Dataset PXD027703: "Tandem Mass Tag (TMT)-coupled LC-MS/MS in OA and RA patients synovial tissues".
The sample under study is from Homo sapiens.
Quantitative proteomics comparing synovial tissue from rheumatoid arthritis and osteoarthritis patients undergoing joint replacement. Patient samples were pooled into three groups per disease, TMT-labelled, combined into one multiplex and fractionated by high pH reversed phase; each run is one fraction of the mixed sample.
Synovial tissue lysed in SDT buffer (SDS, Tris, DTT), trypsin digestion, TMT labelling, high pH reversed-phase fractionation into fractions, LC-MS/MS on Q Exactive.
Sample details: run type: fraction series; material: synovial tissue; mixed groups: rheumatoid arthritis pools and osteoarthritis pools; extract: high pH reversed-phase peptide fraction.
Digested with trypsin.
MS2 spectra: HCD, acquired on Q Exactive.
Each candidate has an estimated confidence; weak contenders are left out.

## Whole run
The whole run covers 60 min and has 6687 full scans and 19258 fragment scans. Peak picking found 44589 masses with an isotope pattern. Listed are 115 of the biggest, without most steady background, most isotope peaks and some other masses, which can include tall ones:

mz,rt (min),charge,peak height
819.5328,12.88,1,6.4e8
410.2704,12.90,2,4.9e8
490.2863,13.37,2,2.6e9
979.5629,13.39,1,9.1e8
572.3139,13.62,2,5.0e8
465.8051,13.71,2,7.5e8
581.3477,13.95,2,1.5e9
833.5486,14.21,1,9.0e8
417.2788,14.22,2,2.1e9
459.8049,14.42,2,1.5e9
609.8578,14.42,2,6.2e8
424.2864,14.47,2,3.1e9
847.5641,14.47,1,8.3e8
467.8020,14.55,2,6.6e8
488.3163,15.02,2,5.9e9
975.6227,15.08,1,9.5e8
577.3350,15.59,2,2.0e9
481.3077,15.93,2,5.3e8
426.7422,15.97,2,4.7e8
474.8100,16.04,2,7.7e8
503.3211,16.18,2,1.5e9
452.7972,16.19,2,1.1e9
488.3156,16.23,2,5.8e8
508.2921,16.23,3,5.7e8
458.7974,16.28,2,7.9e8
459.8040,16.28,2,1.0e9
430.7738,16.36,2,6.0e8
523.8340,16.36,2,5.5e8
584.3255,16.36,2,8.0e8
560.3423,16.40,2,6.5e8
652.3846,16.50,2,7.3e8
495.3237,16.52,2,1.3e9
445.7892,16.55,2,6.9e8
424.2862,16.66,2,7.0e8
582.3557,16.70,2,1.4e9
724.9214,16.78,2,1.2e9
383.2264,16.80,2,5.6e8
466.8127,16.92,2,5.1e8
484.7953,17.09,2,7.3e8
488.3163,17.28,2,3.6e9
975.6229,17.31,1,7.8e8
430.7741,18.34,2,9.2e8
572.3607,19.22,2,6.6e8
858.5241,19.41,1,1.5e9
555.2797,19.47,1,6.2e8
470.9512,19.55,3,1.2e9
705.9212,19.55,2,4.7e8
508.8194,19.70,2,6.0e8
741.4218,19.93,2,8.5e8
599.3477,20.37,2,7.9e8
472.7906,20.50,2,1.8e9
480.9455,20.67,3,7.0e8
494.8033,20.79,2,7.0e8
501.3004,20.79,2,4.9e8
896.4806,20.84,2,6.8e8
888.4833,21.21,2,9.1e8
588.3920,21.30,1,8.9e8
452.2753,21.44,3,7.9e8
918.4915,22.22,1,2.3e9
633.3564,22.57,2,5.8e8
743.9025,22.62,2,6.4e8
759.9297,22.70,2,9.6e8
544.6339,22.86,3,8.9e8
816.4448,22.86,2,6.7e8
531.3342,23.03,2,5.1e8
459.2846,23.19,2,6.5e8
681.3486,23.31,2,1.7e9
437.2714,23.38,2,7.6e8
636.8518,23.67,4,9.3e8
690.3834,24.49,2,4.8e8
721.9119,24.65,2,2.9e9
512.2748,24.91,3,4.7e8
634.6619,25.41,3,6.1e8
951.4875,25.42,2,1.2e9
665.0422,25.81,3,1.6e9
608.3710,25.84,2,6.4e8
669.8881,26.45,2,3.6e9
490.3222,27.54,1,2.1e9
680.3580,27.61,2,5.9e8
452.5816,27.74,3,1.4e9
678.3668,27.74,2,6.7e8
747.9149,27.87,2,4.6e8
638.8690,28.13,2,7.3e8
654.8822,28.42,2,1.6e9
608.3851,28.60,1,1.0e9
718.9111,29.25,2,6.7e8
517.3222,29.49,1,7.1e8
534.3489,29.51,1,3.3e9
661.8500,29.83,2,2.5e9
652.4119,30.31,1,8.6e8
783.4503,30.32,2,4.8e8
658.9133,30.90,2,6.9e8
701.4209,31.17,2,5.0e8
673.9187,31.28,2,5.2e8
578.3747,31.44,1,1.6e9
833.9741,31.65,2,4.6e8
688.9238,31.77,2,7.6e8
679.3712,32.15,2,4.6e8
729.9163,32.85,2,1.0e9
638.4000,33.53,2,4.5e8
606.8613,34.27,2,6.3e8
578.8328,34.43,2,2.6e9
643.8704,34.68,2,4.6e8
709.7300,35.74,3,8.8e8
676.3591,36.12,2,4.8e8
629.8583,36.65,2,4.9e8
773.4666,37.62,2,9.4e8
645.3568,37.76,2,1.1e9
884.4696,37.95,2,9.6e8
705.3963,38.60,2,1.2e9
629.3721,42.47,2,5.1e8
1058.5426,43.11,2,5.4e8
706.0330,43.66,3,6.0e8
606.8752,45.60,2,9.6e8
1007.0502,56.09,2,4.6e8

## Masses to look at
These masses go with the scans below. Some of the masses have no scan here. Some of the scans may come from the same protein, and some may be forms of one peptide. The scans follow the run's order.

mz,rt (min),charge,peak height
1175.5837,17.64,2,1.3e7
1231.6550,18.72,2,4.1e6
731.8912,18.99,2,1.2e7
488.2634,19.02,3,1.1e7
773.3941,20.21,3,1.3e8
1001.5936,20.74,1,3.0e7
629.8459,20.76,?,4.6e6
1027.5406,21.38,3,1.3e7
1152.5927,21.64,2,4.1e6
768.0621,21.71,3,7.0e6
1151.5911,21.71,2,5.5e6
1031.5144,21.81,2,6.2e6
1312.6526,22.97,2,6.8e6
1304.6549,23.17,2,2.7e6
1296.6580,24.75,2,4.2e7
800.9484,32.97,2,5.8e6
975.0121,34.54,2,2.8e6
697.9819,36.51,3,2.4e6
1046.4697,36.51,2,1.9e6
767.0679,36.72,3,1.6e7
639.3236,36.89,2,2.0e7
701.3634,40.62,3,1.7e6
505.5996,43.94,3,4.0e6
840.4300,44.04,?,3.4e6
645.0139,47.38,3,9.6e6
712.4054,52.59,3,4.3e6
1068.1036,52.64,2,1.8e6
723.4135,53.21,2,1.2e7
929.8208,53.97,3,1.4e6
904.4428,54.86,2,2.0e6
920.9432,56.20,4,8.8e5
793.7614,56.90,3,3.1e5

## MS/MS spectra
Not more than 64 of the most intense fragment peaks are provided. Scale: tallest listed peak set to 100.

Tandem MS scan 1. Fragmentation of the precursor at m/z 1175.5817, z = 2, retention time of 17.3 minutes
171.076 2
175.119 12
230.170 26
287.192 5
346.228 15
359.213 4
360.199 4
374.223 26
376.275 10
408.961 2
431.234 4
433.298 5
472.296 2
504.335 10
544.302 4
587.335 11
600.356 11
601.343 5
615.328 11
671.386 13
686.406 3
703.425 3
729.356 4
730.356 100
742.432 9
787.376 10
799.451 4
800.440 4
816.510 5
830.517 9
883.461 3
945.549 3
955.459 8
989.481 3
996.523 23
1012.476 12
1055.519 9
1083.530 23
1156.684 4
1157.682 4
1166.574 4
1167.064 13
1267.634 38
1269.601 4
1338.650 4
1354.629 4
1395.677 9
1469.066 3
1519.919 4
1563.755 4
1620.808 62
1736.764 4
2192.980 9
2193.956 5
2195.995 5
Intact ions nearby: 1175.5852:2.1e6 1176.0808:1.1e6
Fragment matches:
- y1, 175.12
- y3, 360.20
- y4, 431.23
- y6, 601.34
- y9, 883.46
- y10, 996.52
- y13, 1267.63
- y14, 1338.65
- y15, 1395.68
- y18, 1620.81
- b1, 287.19
- b2, 374.22
- b4, 544.30
- b5, 615.33
- b6, 730.36
- b7, 787.38
- b9, 955.46
- b10, 1012.48
- b11, 1083.53
- b14, 1354.63
- a2, 346.23
- a5, 587.34
- precursor-18^2, 1166.57
- precursor-17^2, 1167.06
- internal P[Oxidation]G, 171.08
- tag ion, 230.17
Peptide matches:
- [TMT6plex]-GSP[Oxidation]GADGPAGAP[Oxidation]GTP[Oxidation]GPQGIAGQR, likely
Source protein: Collagen alpha-1(I) chain (COL1A1, P02452), if the peptide is right

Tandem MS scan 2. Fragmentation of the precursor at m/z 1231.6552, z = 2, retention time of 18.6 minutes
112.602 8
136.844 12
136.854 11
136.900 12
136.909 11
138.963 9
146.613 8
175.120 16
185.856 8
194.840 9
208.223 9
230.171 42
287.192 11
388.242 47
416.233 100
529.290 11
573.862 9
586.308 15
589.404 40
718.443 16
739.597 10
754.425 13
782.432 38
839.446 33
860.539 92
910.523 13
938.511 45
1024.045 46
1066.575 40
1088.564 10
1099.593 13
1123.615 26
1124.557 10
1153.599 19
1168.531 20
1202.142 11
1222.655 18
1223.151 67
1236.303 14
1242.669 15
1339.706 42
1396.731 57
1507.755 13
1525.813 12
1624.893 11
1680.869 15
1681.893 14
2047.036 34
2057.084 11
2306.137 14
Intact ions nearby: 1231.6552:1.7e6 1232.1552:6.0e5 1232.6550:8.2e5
Fragment matches:
- y1, 175.12
- y3, 589.40
- y4, 718.44
- y10, 1242.67
- y11, 1339.71
- y12, 1396.73
- y15, 1680.87
- y19^2, 1024.05
- y20^2, 1088.56
- b1, 287.19
- b2, 416.23
- b3, 529.29
- b4, 586.31
- b6, 782.43
- b7, 839.45
- b8, 938.51
- b9, 1066.58
- b10, 1123.62
- y13-17, 1507.76
- a2, 388.24
- a8, 910.52
- precursor-18^2, 1222.66
- precursor-17^2, 1223.15
- tag ion, 230.17
Peptide matches:
- [TMT6plex]-GEP[Oxidation]GPVGVQGPP[Oxidation]GPAGEEGK[TMT6plex]R, likely
Source protein: Collagen alpha-1(I) chain (COL1A1, P02452), if the peptide is right

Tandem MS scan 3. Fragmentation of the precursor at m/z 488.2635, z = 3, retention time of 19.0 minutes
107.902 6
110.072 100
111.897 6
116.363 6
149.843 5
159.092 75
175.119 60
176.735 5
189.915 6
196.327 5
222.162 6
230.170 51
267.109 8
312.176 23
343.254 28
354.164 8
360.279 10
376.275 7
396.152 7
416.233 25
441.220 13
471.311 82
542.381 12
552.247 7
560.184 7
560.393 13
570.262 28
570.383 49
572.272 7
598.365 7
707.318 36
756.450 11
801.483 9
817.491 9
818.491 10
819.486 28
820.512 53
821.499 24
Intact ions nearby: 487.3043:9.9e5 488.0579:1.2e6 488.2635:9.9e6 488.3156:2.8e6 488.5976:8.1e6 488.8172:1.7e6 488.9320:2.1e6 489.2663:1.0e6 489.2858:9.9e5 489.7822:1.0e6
Fragment matches:
- y1, 175.12
- y2, 312.18
- y3, 441.22
- y4, 570.26
- y5, 707.32
- y5^2, 354.16
- b1, 343.25
- b2, 471.31
- b3, 570.38
- b4, 756.45
- y4-18, 552.25
- a3, 542.38
- internal HE, 267.11
- internal HEE, 396.15
- Imm-H, 110.07
- Imm-W, 159.09
- tag ion, 230.17
Peptide matches:
- [TMT6plex]-IQVWHEEHR, near certain
Source protein: Moesin (MSN, P26038)

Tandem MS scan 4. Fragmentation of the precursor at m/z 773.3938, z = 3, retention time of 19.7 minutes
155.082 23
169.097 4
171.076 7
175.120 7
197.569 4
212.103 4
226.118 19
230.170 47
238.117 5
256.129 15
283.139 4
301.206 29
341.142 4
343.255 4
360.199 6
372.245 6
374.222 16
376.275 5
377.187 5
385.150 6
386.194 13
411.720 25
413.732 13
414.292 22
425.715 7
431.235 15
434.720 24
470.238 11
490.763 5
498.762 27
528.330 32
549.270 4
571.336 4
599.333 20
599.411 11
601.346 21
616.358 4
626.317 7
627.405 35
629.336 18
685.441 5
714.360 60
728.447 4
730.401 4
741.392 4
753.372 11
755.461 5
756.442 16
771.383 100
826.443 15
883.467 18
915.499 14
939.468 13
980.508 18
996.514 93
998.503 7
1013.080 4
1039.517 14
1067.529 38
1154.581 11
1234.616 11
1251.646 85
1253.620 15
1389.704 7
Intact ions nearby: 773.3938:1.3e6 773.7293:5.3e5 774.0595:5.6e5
Fragment matches:
- y1, 175.12
- y3, 360.20
- y4, 431.24
- y6, 601.35
- y8, 826.44
- y8^2, 413.73
- y9, 883.47
- y10^2, 498.76
- y12, 1154.58
- y13, 1251.65
- y13^2, 626.32
- b2, 374.22
- b5, 599.33
- b6, 714.36
- b7, 771.38
- b9, 939.47
- b10, 996.51
- b11, 1067.53
- y13-17, 1234.62
- b7-18, 753.37
- a5, 571.34
- internal PG, 155.08
- internal PA, 169.10
- internal P[Oxidation]G, 171.08
- internal PQ, 226.12
- internal PGT-18, 238.12
- internal PGT, 256.13
- internal GPQ, 283.14
- internal PGAD, 341.14
- tag ion, 230.17
Peptide matches:
- [TMT6plex]-GSPGADGPAGAPGTP[Oxidation]GPQGIAGQR, likely
Source protein: Collagen alpha-1(I) chain (COL1A1, P02452), if the peptide is right

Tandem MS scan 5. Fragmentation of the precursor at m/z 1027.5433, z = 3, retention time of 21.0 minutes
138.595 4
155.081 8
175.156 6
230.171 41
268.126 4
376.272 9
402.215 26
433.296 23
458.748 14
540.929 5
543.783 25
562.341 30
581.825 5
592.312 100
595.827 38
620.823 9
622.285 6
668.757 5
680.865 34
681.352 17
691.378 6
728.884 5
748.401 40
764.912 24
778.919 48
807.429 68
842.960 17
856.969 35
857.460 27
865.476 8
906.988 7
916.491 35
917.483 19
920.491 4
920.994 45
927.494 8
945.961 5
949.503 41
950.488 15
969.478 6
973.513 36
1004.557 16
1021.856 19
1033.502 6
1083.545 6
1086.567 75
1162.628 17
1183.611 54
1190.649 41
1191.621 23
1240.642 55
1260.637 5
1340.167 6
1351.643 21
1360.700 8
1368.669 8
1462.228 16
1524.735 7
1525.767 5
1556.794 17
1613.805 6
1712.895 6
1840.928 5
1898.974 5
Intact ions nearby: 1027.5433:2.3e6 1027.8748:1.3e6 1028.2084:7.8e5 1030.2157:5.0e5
Fragment matches: -
Peptide matches: not identified

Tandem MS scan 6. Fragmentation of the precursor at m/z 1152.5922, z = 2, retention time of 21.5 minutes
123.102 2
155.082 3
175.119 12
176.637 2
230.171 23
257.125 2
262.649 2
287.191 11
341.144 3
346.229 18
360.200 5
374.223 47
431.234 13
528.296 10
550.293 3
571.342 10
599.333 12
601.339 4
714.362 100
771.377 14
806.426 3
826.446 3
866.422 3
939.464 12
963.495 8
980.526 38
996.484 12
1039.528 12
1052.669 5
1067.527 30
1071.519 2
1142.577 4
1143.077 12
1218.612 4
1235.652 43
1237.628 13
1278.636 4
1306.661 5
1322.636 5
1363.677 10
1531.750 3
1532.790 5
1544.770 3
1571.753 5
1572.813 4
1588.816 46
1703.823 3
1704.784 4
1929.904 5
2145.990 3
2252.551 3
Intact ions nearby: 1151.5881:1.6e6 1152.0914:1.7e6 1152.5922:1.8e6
Fragment matches:
- y1, 175.12
- y3, 360.20
- y4, 431.23
- y6, 601.34
- y8, 826.45
- y10, 980.53
- y13, 1235.65
- y14, 1306.66
- y18, 1588.82
- y19, 1703.82
- b1, 287.19
- b2, 374.22
- b4, 528.30
- b5, 599.33
- b6, 714.36
- b7, 771.38
- b9, 939.46
- b10, 996.48
- b11, 1067.53
- b14, 1322.64
- y10-17, 963.50
- y13-17, 1218.61
- a2, 346.23
- a5, 571.34
- a11, 1039.53
- precursor-18^2, 1142.58
- precursor-17^2, 1143.08
- internal PG, 155.08
- internal AGQ, 257.13
- internal PGAD, 341.14
- internal PGPQGI, 550.29
- tag ion, 230.17
Peptide matches:
- [TMT6plex]-GSPGADGPAGAPGTPGPQGIAGQR with an M+2 precursor, near certain
Source protein: Collagen alpha-1(I) chain (COL1A1, P02452)

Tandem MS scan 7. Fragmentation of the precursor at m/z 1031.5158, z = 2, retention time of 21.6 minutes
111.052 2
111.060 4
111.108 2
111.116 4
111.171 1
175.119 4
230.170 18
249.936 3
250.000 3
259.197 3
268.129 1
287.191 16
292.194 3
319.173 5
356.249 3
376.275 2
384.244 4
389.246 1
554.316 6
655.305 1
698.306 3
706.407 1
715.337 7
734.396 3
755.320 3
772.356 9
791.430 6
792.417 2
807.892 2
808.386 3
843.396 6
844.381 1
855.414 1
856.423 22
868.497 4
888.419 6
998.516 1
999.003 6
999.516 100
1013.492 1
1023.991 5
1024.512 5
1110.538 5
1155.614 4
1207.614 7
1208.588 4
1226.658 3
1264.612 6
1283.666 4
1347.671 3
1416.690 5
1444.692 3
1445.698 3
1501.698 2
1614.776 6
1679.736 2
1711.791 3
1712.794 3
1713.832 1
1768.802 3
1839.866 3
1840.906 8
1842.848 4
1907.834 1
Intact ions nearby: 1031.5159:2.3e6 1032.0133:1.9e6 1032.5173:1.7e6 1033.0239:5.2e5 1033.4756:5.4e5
Fragment matches:
- y1, 175.12
- y3, 319.17
- y7, 715.34
- y8, 772.36
- y9, 843.40
- y11, 1013.49
- y12, 1110.54
- y13, 1207.61
- y14, 1264.61
- y19^2, 888.42
- b1, 287.19
- b2, 384.24
- b4, 554.32
- b7, 855.41
- b13, 1347.67
- y7-17, 698.31
- y8-17, 755.32
- y18-64, 1614.78
- y19-64^2, 856.42
- a1, 259.20
- a2, 356.25
- precursor-64^2, 999.52
- internal PP[Oxidation]G, 268.13
- tag ion, 230.17
Peptide matches:
- [TMT6plex]-GPP[Oxidation]GPM[Oxidation]GPPGLAGPP[Oxidation]GESGR, toss-up
- [TMT6plex]-GPP[Oxidation]GP[Oxidation]MGPPGLAGPP[Oxidation]GESGR, long shot
The peaks do not settle the modification site.
Source protein: Collagen alpha-1(I) chain (COL1A1, P02452), if the peptide is right

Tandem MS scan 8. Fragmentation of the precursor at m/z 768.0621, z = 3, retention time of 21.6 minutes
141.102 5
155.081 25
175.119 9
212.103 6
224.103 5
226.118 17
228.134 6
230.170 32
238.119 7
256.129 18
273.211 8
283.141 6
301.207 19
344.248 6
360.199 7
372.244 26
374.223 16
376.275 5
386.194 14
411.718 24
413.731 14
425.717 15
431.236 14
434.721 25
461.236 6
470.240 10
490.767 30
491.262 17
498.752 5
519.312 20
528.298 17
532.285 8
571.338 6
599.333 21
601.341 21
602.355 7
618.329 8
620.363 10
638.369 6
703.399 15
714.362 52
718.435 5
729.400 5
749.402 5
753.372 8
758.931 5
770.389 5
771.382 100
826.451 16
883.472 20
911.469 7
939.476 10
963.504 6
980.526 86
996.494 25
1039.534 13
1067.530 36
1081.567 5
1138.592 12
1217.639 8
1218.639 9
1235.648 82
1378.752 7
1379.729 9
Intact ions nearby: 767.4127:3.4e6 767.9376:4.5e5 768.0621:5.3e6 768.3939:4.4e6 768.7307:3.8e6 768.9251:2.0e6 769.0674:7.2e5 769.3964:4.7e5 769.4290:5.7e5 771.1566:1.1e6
Fragment matches:
- y1, 175.12
- y3, 360.20
- y4, 431.24
- y6, 601.34
- y7, 729.40
- y8, 826.45
- y8^2, 413.73
- y9, 883.47
- y10, 980.53
- y10^2, 490.77
- y11, 1081.57
- y12, 1138.59
- y13, 1235.65
- y13^2, 618.33
- b2, 374.22
- b4, 528.30
- b5, 599.33
- b6, 714.36
- b7, 771.38
- b9, 939.48
- b10, 996.49
- b11, 1067.53
- y10-17, 963.50
- y11-18^2, 532.29
- y13-18, 1217.64
- b7-18, 753.37
- a5, 571.34
- a11, 1039.53
- internal PG, 155.08
- internal PQ, 226.12
- internal PGT-18, 238.12
- internal PGT, 256.13
- internal GPQ, 283.14
- tag ion, 230.17
- y13-18 isotope, 1218.64
Peptide matches:
- [TMT6plex]-GSPGADGPAGAPGTPGPQGIAGQR, near certain
Source protein: Collagen alpha-1(I) chain (COL1A1, P02452)

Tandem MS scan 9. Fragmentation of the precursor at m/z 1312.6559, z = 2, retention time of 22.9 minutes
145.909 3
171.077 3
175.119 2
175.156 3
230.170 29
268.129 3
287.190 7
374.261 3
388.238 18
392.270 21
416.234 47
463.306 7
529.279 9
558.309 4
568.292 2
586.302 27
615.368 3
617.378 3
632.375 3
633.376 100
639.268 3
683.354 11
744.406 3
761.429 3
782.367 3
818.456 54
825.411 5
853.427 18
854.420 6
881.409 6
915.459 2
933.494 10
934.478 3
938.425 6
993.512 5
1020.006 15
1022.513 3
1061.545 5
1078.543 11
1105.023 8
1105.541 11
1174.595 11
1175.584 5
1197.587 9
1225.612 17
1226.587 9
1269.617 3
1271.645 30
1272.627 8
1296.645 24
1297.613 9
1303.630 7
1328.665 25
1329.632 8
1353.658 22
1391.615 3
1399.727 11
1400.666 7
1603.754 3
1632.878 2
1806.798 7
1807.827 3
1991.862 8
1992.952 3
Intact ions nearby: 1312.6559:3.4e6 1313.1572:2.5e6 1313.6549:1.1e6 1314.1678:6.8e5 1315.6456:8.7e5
Fragment matches:
- y4, 617.38
- y11, 1271.65
- y12, 1328.67
- y13, 1399.73
- y20^2, 1020.01
- y22^2, 1105.02
- b1, 287.19
- b2, 416.23
- b3, 529.28
- b4, 586.30
- b5, 683.35
- b7, 853.43
- b10, 1078.54
- b11, 1225.61
- b12, 1296.65
- b13, 1353.66
- b4-18, 568.29
- a2, 388.24
- a4, 558.31
- precursor-18^2, 1303.63
- internal P[Oxidation]G, 171.08
- internal P[Oxidation]GP, 268.13
- tag ion, 230.17
Peptide matches:
- [TMT6plex]-GEP[Oxidation]GPP[Oxidation]GPAGFAGP[Oxidation]P[Oxidation]GADGQP[Oxidation]GAK[TMT6plex], toss-up
Source protein: Collagen alpha-1(I) chain (COL1A1, P02452), if the peptide is right

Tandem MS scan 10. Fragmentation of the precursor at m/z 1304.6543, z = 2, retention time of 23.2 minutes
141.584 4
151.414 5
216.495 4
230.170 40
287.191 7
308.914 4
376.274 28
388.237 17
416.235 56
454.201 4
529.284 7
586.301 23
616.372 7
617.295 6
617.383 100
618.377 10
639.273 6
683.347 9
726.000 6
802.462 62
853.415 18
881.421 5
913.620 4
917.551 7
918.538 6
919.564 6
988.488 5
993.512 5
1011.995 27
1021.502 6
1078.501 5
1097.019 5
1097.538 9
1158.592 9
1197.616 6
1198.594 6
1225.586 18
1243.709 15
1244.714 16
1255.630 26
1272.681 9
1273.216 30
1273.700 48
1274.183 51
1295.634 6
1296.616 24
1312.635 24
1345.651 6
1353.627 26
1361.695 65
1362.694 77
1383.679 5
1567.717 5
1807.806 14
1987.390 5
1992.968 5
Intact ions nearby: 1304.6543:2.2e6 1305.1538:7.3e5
Fragment matches:
- y1, 376.27
- y4, 617.38
- y6, 802.46
- y10, 1158.59
- y11, 1255.63
- y13, 1383.68
- y20^2, 1012.00
- b1, 287.19
- b2, 416.24
- b3, 529.28
- b4, 586.30
- b5, 683.35
- b7, 853.42
- b9, 1021.50
- b11, 1225.59
- a2, 388.24
- a9, 993.51
- precursor-18^2, 1295.63
- tag ion, 230.17
Peptide matches:
- [TMT6plex]-GEP[Oxidation]GPP[Oxidation]GPAGFAGPP[Oxidation]GADGQP[Oxidation]GAK[TMT6plex], likely
Source protein: Collagen alpha-1(I) chain (COL1A1, P02452), if the peptide is right

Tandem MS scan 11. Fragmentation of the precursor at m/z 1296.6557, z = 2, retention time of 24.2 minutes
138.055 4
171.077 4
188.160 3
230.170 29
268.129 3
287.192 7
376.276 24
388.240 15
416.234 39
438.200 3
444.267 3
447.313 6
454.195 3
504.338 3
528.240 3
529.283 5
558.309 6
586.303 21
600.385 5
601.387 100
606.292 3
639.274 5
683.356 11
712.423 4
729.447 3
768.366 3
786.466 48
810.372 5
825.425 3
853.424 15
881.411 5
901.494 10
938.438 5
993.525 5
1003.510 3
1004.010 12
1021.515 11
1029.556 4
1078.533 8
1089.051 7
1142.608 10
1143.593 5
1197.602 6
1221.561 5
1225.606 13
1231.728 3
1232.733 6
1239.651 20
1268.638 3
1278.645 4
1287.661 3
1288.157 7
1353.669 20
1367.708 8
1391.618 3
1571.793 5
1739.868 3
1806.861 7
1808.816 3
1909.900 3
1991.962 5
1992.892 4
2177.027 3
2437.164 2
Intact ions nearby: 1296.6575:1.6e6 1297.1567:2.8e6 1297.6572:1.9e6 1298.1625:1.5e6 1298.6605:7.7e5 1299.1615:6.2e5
Fragment matches:
- y1, 376.28
- y2, 447.31
- y3, 504.34
- y4, 601.39
- y5, 729.45
- y6, 786.47
- y7, 901.49
- y9, 1029.56
- y10, 1142.61
- y11, 1239.65
- y13, 1367.71
- y15, 1571.79
- y20^2, 1004.01
- y22^2, 1089.05
- b1, 287.19
- b2, 416.23
- b3, 529.28
- b4, 586.30
- b5, 683.36
- b7, 853.42
- b9, 1021.52
- b10, 1078.53
- b11, 1225.61
- b13, 1353.67
- b18, 1806.86
- y5-17, 712.42
- b9-18, 1003.51
- a2, 388.24
- a4, 558.31
- a7, 825.43
- a9, 993.53
- precursor-18^2, 1287.66
- precursor-17^2, 1288.16
- internal P[Oxidation]G, 171.08
- internal P[Oxidation]GP, 268.13
- internal P[Oxidation]GPP[Oxidation]G, 438.20
- internal PP[Oxidation]GAD, 454.20
- tag ion, 230.17
Peptide matches:
- [TMT6plex]-GEP[Oxidation]GPP[Oxidation]GPAGFAGPP[Oxidation]GADGQPGAK[TMT6plex], likely
Source protein: Collagen alpha-1(I) chain (COL1A1, P02452), if the peptide is right

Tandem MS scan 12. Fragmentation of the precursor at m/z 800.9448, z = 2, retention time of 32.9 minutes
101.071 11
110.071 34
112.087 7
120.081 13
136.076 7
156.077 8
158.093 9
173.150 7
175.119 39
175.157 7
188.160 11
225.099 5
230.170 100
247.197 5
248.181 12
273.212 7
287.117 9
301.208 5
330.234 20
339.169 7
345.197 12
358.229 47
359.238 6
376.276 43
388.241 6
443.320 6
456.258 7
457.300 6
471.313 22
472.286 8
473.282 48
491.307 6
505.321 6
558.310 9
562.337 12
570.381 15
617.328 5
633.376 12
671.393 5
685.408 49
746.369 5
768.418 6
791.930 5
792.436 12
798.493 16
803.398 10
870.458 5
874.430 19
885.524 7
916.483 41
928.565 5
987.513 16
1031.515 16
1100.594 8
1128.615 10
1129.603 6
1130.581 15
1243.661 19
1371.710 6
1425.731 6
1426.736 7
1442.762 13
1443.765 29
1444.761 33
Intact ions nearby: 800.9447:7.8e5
Fragment matches:
- y1, 175.12
- y3, 359.24
- y4, 473.28
- y7, 803.40
- y8, 916.48
- y9, 1031.52
- y10, 1130.58
- y11, 1243.66
- b1, 358.23
- b2, 471.31
- b3, 570.38
- b4, 685.41
- b5, 798.49
- b6, 885.52
- b8, 1128.62
- y1-17, 158.09
- y4-17, 456.26
- a1, 330.23
- a2, 443.32
- precursor-17^2, 792.44
- Imm-Q, 101.07
- Imm-R-17, 112.09
- tag ion, 230.17
Peptide matches:
- [TMT6plex]-QLVDISQDNALR, near certain
Source protein: SH3 domain-binding glutamic acid-rich-like protein 3 (SH3BGRL3, Q9H299)

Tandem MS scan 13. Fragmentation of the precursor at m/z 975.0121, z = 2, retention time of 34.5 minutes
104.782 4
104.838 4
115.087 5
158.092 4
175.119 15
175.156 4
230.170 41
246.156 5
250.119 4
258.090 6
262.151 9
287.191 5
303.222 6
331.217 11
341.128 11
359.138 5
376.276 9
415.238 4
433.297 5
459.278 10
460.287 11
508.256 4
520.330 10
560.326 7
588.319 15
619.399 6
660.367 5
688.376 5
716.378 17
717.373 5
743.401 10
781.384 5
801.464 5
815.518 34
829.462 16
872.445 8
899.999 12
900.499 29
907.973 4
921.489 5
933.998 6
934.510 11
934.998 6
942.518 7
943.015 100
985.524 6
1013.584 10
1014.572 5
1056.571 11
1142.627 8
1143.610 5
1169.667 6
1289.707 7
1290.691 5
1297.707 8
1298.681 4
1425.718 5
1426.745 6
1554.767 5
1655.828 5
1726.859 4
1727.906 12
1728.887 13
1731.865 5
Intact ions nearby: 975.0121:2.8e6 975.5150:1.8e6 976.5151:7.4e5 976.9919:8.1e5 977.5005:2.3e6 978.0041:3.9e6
Fragment matches:
- y1, 175.12
- y2, 246.16
- y4, 460.29
- y6, 660.37
- b1, 331.22
- b2, 459.28
- b3, 588.32
- b4, 716.38
- b5, 829.46
- b6, 900.50
- b7, 1013.58
- b8, 1142.63
- y1-17, 158.09
- y7-64, 743.40
- y8-64, 872.45
- y10-64, 1056.57
- y12-64, 1297.71
- y13-64, 1426.75
- a1, 303.22
- a3, 560.33
- a5, 801.46
- precursor-64^2, 943.02
- tag ion, 230.17
Peptide matches:
- [TMT6plex]-TQEQLALEM[Oxidation]AELTAR, near certain
Source protein: Moesin (MSN, P26038)

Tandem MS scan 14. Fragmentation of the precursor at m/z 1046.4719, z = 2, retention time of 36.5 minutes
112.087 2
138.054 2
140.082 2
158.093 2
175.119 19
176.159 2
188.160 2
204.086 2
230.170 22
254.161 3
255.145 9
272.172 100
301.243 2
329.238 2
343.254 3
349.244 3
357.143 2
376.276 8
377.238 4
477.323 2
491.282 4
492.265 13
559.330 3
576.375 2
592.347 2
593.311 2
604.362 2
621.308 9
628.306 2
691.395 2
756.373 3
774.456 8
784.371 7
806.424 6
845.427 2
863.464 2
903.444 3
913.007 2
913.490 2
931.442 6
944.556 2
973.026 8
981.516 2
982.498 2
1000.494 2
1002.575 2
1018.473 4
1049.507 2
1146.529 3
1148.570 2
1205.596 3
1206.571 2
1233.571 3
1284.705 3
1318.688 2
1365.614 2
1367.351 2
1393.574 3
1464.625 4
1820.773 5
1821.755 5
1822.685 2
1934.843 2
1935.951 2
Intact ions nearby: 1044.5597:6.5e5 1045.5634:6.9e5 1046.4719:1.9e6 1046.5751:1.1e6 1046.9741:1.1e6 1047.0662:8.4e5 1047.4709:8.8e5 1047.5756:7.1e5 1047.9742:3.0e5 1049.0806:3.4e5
Fragment matches:
- y1, 175.12
- y2, 272.17
- y6, 628.31
- b1, 377.24
- b2, 492.27
- b3, 621.31
- b4, 784.37
- b5, 931.44
- b6, 1018.47
- b7, 1146.53
- b8, 1233.57
- b10, 1464.63
- b14, 1820.77
- y1-17, 158.09
- y2-18, 254.16
- y2-17, 255.15
- a1, 349.24
- a3, 593.31
- a4, 756.37
- a5, 903.44
- internal PGSD, 357.14
- Imm-R-17, 112.09
- tag ion, 230.17
Peptide matches:
- [TMT6plex]-FDEYFSQSC[Carbamidomethyl]APGSDPR, near certain
Source protein: Lactotransferrin (LTF, P02788)
Likely co-fragmented peptide: [TMT6plex]-VSGENEFGVGIPAETK[TMT6plex], charge 2, m/z 1046.57; its peaks: y1 376.28, y2 477.32, y5 774.46, y7 944.56, b8 1049.51, b10 1205.60, b11 1318.69

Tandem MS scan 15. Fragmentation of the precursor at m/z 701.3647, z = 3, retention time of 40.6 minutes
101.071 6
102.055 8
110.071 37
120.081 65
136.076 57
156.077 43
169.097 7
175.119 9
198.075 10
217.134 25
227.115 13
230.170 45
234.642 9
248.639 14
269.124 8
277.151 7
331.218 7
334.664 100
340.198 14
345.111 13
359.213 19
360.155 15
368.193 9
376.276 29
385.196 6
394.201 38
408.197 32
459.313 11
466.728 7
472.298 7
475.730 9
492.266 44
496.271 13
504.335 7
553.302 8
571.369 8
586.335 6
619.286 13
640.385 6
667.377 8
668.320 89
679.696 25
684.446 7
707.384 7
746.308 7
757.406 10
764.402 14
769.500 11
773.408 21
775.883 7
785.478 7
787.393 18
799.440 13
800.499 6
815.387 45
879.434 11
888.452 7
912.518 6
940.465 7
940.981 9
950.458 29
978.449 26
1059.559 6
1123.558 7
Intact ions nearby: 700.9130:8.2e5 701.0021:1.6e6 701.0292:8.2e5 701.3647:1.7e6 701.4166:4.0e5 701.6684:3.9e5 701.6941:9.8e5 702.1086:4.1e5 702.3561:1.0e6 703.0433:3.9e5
Fragment matches: -
Peptide matches: no confident match

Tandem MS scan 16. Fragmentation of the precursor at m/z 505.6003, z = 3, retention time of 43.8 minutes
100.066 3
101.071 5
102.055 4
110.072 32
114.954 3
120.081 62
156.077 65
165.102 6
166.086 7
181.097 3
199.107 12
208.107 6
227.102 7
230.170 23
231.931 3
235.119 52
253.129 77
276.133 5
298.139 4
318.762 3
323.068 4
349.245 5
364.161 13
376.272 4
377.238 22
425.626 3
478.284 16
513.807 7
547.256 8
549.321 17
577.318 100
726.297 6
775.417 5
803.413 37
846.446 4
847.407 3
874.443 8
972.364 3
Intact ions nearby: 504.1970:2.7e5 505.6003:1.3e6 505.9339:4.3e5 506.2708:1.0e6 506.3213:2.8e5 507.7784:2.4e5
Fragment matches: -
Peptide matches: unassigned

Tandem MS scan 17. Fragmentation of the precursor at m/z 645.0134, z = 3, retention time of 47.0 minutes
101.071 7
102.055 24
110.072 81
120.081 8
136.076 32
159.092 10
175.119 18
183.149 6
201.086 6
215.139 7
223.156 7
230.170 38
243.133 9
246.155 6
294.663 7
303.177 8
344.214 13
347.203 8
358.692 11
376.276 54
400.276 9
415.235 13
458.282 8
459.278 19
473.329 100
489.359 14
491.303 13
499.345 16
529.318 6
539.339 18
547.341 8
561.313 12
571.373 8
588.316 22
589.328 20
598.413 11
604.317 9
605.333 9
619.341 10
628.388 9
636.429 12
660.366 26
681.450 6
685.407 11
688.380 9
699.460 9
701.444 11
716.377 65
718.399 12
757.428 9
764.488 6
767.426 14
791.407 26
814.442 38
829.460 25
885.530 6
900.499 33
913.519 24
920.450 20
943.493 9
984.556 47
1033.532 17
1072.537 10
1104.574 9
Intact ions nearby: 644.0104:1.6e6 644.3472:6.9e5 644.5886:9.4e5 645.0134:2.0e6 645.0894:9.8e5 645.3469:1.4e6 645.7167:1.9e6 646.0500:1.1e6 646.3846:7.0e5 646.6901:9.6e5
Relative to scan 13, the neutral mass is about 15.99 Da lighter. Recurring here: that scan's b2, b3, b4, b5, b6, y1, y2 and y6.
Fragment matches:
- y1, 175.12
- y2, 246.16
- y3, 347.20
- y5, 589.33
- y6, 660.37
- y7, 791.41
- y8, 920.45
- y9, 1033.53
- y10, 1104.57
- b2, 459.28
- b3, 588.32
- b4, 716.38
- b5, 829.46
- b6, 900.50
- a4, 688.38
- Imm-Q, 101.07
- Imm-E, 102.06
- tag ion, 230.17
Peptide matches:
- [TMT6plex]-TQEQLALEMAELTAR, near certain
Source protein: Moesin (MSN, P26038)

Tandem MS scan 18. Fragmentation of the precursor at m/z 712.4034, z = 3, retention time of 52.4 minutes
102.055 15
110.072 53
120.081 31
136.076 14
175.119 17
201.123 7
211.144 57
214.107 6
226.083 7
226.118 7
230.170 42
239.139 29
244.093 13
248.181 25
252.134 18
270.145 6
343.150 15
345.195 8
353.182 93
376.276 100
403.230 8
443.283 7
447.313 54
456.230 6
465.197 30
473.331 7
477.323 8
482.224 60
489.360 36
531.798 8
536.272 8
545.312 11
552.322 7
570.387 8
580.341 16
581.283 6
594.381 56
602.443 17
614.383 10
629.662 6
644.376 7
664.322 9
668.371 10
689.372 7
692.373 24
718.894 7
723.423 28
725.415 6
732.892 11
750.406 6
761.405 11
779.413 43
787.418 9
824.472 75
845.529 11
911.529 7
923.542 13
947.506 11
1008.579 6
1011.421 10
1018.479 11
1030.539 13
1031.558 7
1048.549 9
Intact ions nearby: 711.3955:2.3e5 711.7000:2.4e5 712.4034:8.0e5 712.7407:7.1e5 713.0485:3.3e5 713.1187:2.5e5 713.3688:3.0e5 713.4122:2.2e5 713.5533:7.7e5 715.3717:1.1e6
Fragment matches:
- y1, 376.28
- y2, 489.36
- y3, 602.44
- y5, 845.53
- b1, 345.20
- b3, 545.31
- b5, 779.41
- b7, 947.51
- b8, 1048.55
- b5-18, 761.41
- b8-18, 1030.54
- internal PAT-18, 252.13
- internal PAT, 270.15
- Imm-E, 102.06
- Imm-F, 120.08
- tag ion, 230.17
Peptide matches:
- [TMT6plex]-DVTFSPATIENELIK[TMT6plex], near certain
Source protein: Mesencephalic astrocyte-derived neurotrophic factor (MANF, P55145)

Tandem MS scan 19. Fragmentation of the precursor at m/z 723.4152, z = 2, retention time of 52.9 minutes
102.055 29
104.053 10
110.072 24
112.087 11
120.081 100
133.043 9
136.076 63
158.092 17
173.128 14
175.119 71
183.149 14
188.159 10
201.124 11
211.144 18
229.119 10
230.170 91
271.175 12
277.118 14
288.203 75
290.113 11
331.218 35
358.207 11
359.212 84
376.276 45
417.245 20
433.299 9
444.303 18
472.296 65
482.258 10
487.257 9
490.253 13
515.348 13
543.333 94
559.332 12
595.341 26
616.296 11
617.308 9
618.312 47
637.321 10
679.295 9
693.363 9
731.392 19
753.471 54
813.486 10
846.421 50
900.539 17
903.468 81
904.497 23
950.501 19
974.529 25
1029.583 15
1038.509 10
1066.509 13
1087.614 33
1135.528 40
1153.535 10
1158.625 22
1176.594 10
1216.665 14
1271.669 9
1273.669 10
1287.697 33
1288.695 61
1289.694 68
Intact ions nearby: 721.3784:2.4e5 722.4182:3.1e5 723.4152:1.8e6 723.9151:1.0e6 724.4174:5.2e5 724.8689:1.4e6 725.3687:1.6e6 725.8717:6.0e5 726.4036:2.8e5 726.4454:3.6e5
Fragment matches:
- y1, 175.12
- y2, 288.20
- y3, 417.25
- y5, 693.36
- y8, 974.53
- y9, 1087.61
- b1, 359.21
- b2, 472.30
- b3, 543.33
- b5, 753.47
- b6, 900.54
- b7, 1029.58
- b8, 1158.63
- y1-17, 158.09
- y2-17, 271.18
- a1, 331.22
- a2, 444.30
- internal PL-28, 183.15
- internal PL, 211.14
- internal FE, 277.12
- internal PLFE, 487.26
- internal PLFEE, 616.30
- Imm-E, 102.06
- Imm-R-17, 112.09
- Imm-F, 120.08
- tag ion, 230.17
Peptide matches:
- [TMT6plex]-ELAPLFEELR, near certain
Source protein: Ragulator complex protein LAMTOR3 (LAMTOR3, Q9UHA4)

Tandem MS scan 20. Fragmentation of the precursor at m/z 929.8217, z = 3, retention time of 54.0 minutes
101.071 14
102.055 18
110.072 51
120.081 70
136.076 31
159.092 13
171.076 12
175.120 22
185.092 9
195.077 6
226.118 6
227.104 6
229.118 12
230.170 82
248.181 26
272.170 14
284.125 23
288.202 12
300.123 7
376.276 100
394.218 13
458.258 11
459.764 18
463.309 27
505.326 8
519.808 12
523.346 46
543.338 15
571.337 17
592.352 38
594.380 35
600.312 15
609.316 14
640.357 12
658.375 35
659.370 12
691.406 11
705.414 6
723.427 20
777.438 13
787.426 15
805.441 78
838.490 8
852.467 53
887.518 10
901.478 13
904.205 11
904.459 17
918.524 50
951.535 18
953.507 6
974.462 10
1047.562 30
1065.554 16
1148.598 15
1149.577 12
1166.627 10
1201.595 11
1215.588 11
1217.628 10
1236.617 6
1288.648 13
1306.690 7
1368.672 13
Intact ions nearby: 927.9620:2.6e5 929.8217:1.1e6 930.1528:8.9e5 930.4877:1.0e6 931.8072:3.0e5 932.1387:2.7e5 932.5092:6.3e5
Fragment matches:
- y1, 376.28
- y2, 523.35
- y3, 594.38
- y4, 723.43
- y5, 852.47
- y6, 951.54
- y8, 1166.63
- y10, 1368.67
- y17^2, 1065.55
- b2, 458.26
- b3, 571.34
- b4, 658.38
- b5, 805.44
- b6, 918.52
- b7, 1047.56
- b8, 1148.60
- b10, 1306.69
- y4-18, 705.41
- y8-17, 1149.58
- y9-17, 1236.62
- b4-18, 640.36
- b5-18, 787.43
- b9-18, 1217.63
- b10-18, 1288.65
- a3, 543.34
- internal LD, 229.12
- Imm-E, 102.06
- Imm-F, 120.08
- tag ion, 230.17
Peptide matches:
- [TMT6plex]-NNLSFIETSALDSTNVEEAFK[TMT6plex], near certain
Source protein: Ras-related protein Rab-11B (RAB11B, Q15907)

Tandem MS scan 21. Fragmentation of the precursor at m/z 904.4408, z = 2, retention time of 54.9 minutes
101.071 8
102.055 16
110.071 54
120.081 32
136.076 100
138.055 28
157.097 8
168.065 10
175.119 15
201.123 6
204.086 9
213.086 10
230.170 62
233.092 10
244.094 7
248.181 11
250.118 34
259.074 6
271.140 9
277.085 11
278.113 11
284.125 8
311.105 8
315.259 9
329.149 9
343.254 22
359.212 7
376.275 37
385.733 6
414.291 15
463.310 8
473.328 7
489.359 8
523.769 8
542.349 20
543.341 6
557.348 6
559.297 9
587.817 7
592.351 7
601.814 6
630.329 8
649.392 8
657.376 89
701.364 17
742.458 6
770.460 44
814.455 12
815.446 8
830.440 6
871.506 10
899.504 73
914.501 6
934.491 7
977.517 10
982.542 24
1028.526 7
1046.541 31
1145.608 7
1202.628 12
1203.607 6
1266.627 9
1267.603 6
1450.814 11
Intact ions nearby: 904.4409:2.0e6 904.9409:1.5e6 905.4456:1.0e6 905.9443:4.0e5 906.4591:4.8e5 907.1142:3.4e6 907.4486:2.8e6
Fragment matches:
- y2, 329.15
- b1, 343.25
- b2, 414.29
- b3, 542.35
- b4, 657.38
- b5, 770.46
- b6, 899.50
- b7, 1046.54
- b9, 1266.63
- b7-64, 982.54
- b7-18, 1028.53
- b8-64, 1145.61
- b9-64, 1202.63
- a1, 315.26
- a6, 871.51
- internal GV, 157.10
- internal QD, 244.09
- internal NY-28, 250.12
- internal EM[Oxidation]-18, 259.07
- internal GVN, 271.14
- internal EM[Oxidation], 277.09
- internal NY, 278.11
- internal M[Oxidation]Y, 311.11
- Imm-Q, 101.07
- Imm-E, 102.06
- Imm-F, 120.08
- Imm-Y, 136.08
- tag ion, 230.17
Peptide matches:
- [TMT6plex]-IAQDLEM[Oxidation]YGVNYF, near certain
Source protein: Moesin (MSN, P26038) (or a close relative)

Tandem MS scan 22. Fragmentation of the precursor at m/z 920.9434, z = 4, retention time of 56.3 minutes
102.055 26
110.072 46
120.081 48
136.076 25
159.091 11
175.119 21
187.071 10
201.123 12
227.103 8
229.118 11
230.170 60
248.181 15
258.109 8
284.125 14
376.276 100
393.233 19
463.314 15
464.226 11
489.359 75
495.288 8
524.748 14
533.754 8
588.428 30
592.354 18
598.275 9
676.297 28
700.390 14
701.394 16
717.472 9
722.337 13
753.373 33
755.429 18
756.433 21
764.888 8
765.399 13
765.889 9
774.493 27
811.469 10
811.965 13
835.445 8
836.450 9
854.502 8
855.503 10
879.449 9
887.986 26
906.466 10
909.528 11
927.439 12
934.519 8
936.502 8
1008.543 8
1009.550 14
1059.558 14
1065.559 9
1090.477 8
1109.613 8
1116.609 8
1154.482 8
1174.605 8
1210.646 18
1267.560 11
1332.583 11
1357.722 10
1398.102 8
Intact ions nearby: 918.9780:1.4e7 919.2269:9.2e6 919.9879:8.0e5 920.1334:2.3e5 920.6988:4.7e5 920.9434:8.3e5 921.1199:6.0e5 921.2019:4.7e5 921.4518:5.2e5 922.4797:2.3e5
Fragment matches:
- y1, 376.28
- y2, 489.36
- y3, 588.43
- y4, 717.47
- y5, 774.49
- b2, 495.29
- b4, 753.37
- b7^2, 533.75
- b21^2, 1332.58
- b7-18^2, 524.75
- b10-18^2, 722.34
- internal DA, 187.07
- internal EV-28, 201.12
- internal EP, 227.10
- internal EV, 229.12
- Imm-E, 102.06
- Imm-H, 110.07
- Imm-F, 120.08
- Imm-W, 159.09
- tag ion, 230.17
Peptide matches:
- [TMT6plex]-QHEEPESFFTWFTDHSDAGADELGEVIK[TMT6plex] with an M+1 precursor, very likely
Source protein: Protein SET (SET, Q01105)

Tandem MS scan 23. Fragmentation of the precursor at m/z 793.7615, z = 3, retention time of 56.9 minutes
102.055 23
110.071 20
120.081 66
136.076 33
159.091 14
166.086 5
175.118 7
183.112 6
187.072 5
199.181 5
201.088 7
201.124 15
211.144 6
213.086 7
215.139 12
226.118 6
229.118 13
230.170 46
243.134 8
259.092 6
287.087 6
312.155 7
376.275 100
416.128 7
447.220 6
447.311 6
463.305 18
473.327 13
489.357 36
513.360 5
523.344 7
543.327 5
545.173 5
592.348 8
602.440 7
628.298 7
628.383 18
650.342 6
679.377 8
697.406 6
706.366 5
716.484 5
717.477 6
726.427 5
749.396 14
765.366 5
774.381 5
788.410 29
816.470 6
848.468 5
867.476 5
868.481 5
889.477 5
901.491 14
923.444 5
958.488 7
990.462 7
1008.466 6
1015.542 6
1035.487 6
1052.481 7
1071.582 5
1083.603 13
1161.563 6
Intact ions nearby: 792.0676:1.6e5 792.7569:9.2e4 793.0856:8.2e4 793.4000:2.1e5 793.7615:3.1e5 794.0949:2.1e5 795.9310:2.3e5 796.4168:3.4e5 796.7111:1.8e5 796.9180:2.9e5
Fragment matches:
- y1, 376.28
- y2, 463.31
- y3, 592.35
- y4, 679.38
- y6, 923.44
- y7, 1052.48
- b3, 513.36
- b4, 628.38
- b5, 788.41
- b6, 901.49
- b8-18, 1083.60
- Imm-E, 102.06
- tag ion, 230.17
Peptide matches:
- [TMT6plex]-AIVDC[Carbamidomethyl]IISIIEEN[Deamidated]SESK[TMT6plex], very likely
Source protein: Coatomer subunit gamma-1 (COPG1, Q9Y678)

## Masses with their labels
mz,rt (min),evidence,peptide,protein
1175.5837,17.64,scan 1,[TMT6plex]-GSP[Oxidation]GADGPAGAP[Oxidation]GTP[Oxidation]GPQGIAGQR (uncertain),"COL1A1, if the peptide is right"
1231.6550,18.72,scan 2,[TMT6plex]-GEP[Oxidation]GPVGVQGPP[Oxidation]GPAGEEGK[TMT6plex]R (uncertain),"COL1A1, if the peptide is right"
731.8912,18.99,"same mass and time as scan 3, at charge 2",[TMT6plex]-IQVWHEEHR,MSN
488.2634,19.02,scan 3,[TMT6plex]-IQVWHEEHR,MSN
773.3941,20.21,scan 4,[TMT6plex]-GSPGADGPAGAPGTP[Oxidation]GPQGIAGQR (uncertain),"COL1A1, if the peptide is right"
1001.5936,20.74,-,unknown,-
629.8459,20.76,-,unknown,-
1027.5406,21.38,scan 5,unknown,-
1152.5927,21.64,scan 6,[TMT6plex]-GSPGADGPAGAPGTPGPQGIAGQR with an M+2 precursor,COL1A1
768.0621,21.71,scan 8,[TMT6plex]-GSPGADGPAGAPGTPGPQGIAGQR,COL1A1
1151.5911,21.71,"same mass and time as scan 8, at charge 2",[TMT6plex]-GSPGADGPAGAPGTPGPQGIAGQR,COL1A1
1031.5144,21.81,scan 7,[TMT6plex]-GPP[Oxidation]GPM[Oxidation]GPPGLAGPP[Oxidation]GESGR (uncertain),"COL1A1, if the peptide is right"
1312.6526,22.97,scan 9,[TMT6plex]-GEP[Oxidation]GPP[Oxidation]GPAGFAGP[Oxidation]P[Oxidation]GADGQP[Oxidation]GAK[TMT6plex] (only a guess),"COL1A1, if the peptide is right"
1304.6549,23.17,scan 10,[TMT6plex]-GEP[Oxidation]GPP[Oxidation]GPAGFAGPP[Oxidation]GADGQP[Oxidation]GAK[TMT6plex] (uncertain),"COL1A1, if the peptide is right"
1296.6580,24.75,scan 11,[TMT6plex]-GEP[Oxidation]GPP[Oxidation]GPAGFAGPP[Oxidation]GADGQPGAK[TMT6plex] (uncertain),"COL1A1, if the peptide is right"
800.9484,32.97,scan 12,[TMT6plex]-QLVDISQDNALR,SH3BGRL3
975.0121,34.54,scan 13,[TMT6plex]-TQEQLALEM[Oxidation]AELTAR,MSN
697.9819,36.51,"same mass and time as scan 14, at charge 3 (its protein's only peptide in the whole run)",[TMT6plex]-FDEYFSQSC[Carbamidomethyl]APGSDPR,LTF (rests on one peptide)
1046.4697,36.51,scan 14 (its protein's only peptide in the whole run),[TMT6plex]-FDEYFSQSC[Carbamidomethyl]APGSDPR,LTF (rests on one peptide)
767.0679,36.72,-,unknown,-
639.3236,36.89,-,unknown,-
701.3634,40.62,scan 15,unknown,-
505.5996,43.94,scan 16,unknown,-
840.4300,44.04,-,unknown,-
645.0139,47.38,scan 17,[TMT6plex]-TQEQLALEMAELTAR,MSN
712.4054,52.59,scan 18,[TMT6plex]-DVTFSPATIENELIK[TMT6plex],MANF
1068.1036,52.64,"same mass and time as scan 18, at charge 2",[TMT6plex]-DVTFSPATIENELIK[TMT6plex],MANF
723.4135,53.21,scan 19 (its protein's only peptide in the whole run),[TMT6plex]-ELAPLFEELR,LAMTOR3 (rests on one peptide)
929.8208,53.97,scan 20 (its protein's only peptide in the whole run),[TMT6plex]-NNLSFIETSALDSTNVEEAFK[TMT6plex],RAB11B (rests on one peptide)
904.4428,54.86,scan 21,[TMT6plex]-IAQDLEM[Oxidation]YGVNYF,MSN (or a close relative)
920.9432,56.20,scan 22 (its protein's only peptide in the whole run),[TMT6plex]-QHEEPESFFTWFTDHSDAGADELGEVIK[TMT6plex] with an M+1 precursor,SET (rests on one peptide)
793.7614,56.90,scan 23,[TMT6plex]-AIVDC[Carbamidomethyl]IISIIEEN[Deamidated]SESK[TMT6plex],COPG1

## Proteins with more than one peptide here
- Scans 3, 13, 17 and 21: 3 peptides of Moesin (MSN, P26038). These scans cover residues 172-180, 194-206 and 413-427 of its 577 residues. 1 of the peptides could also come from a close relative.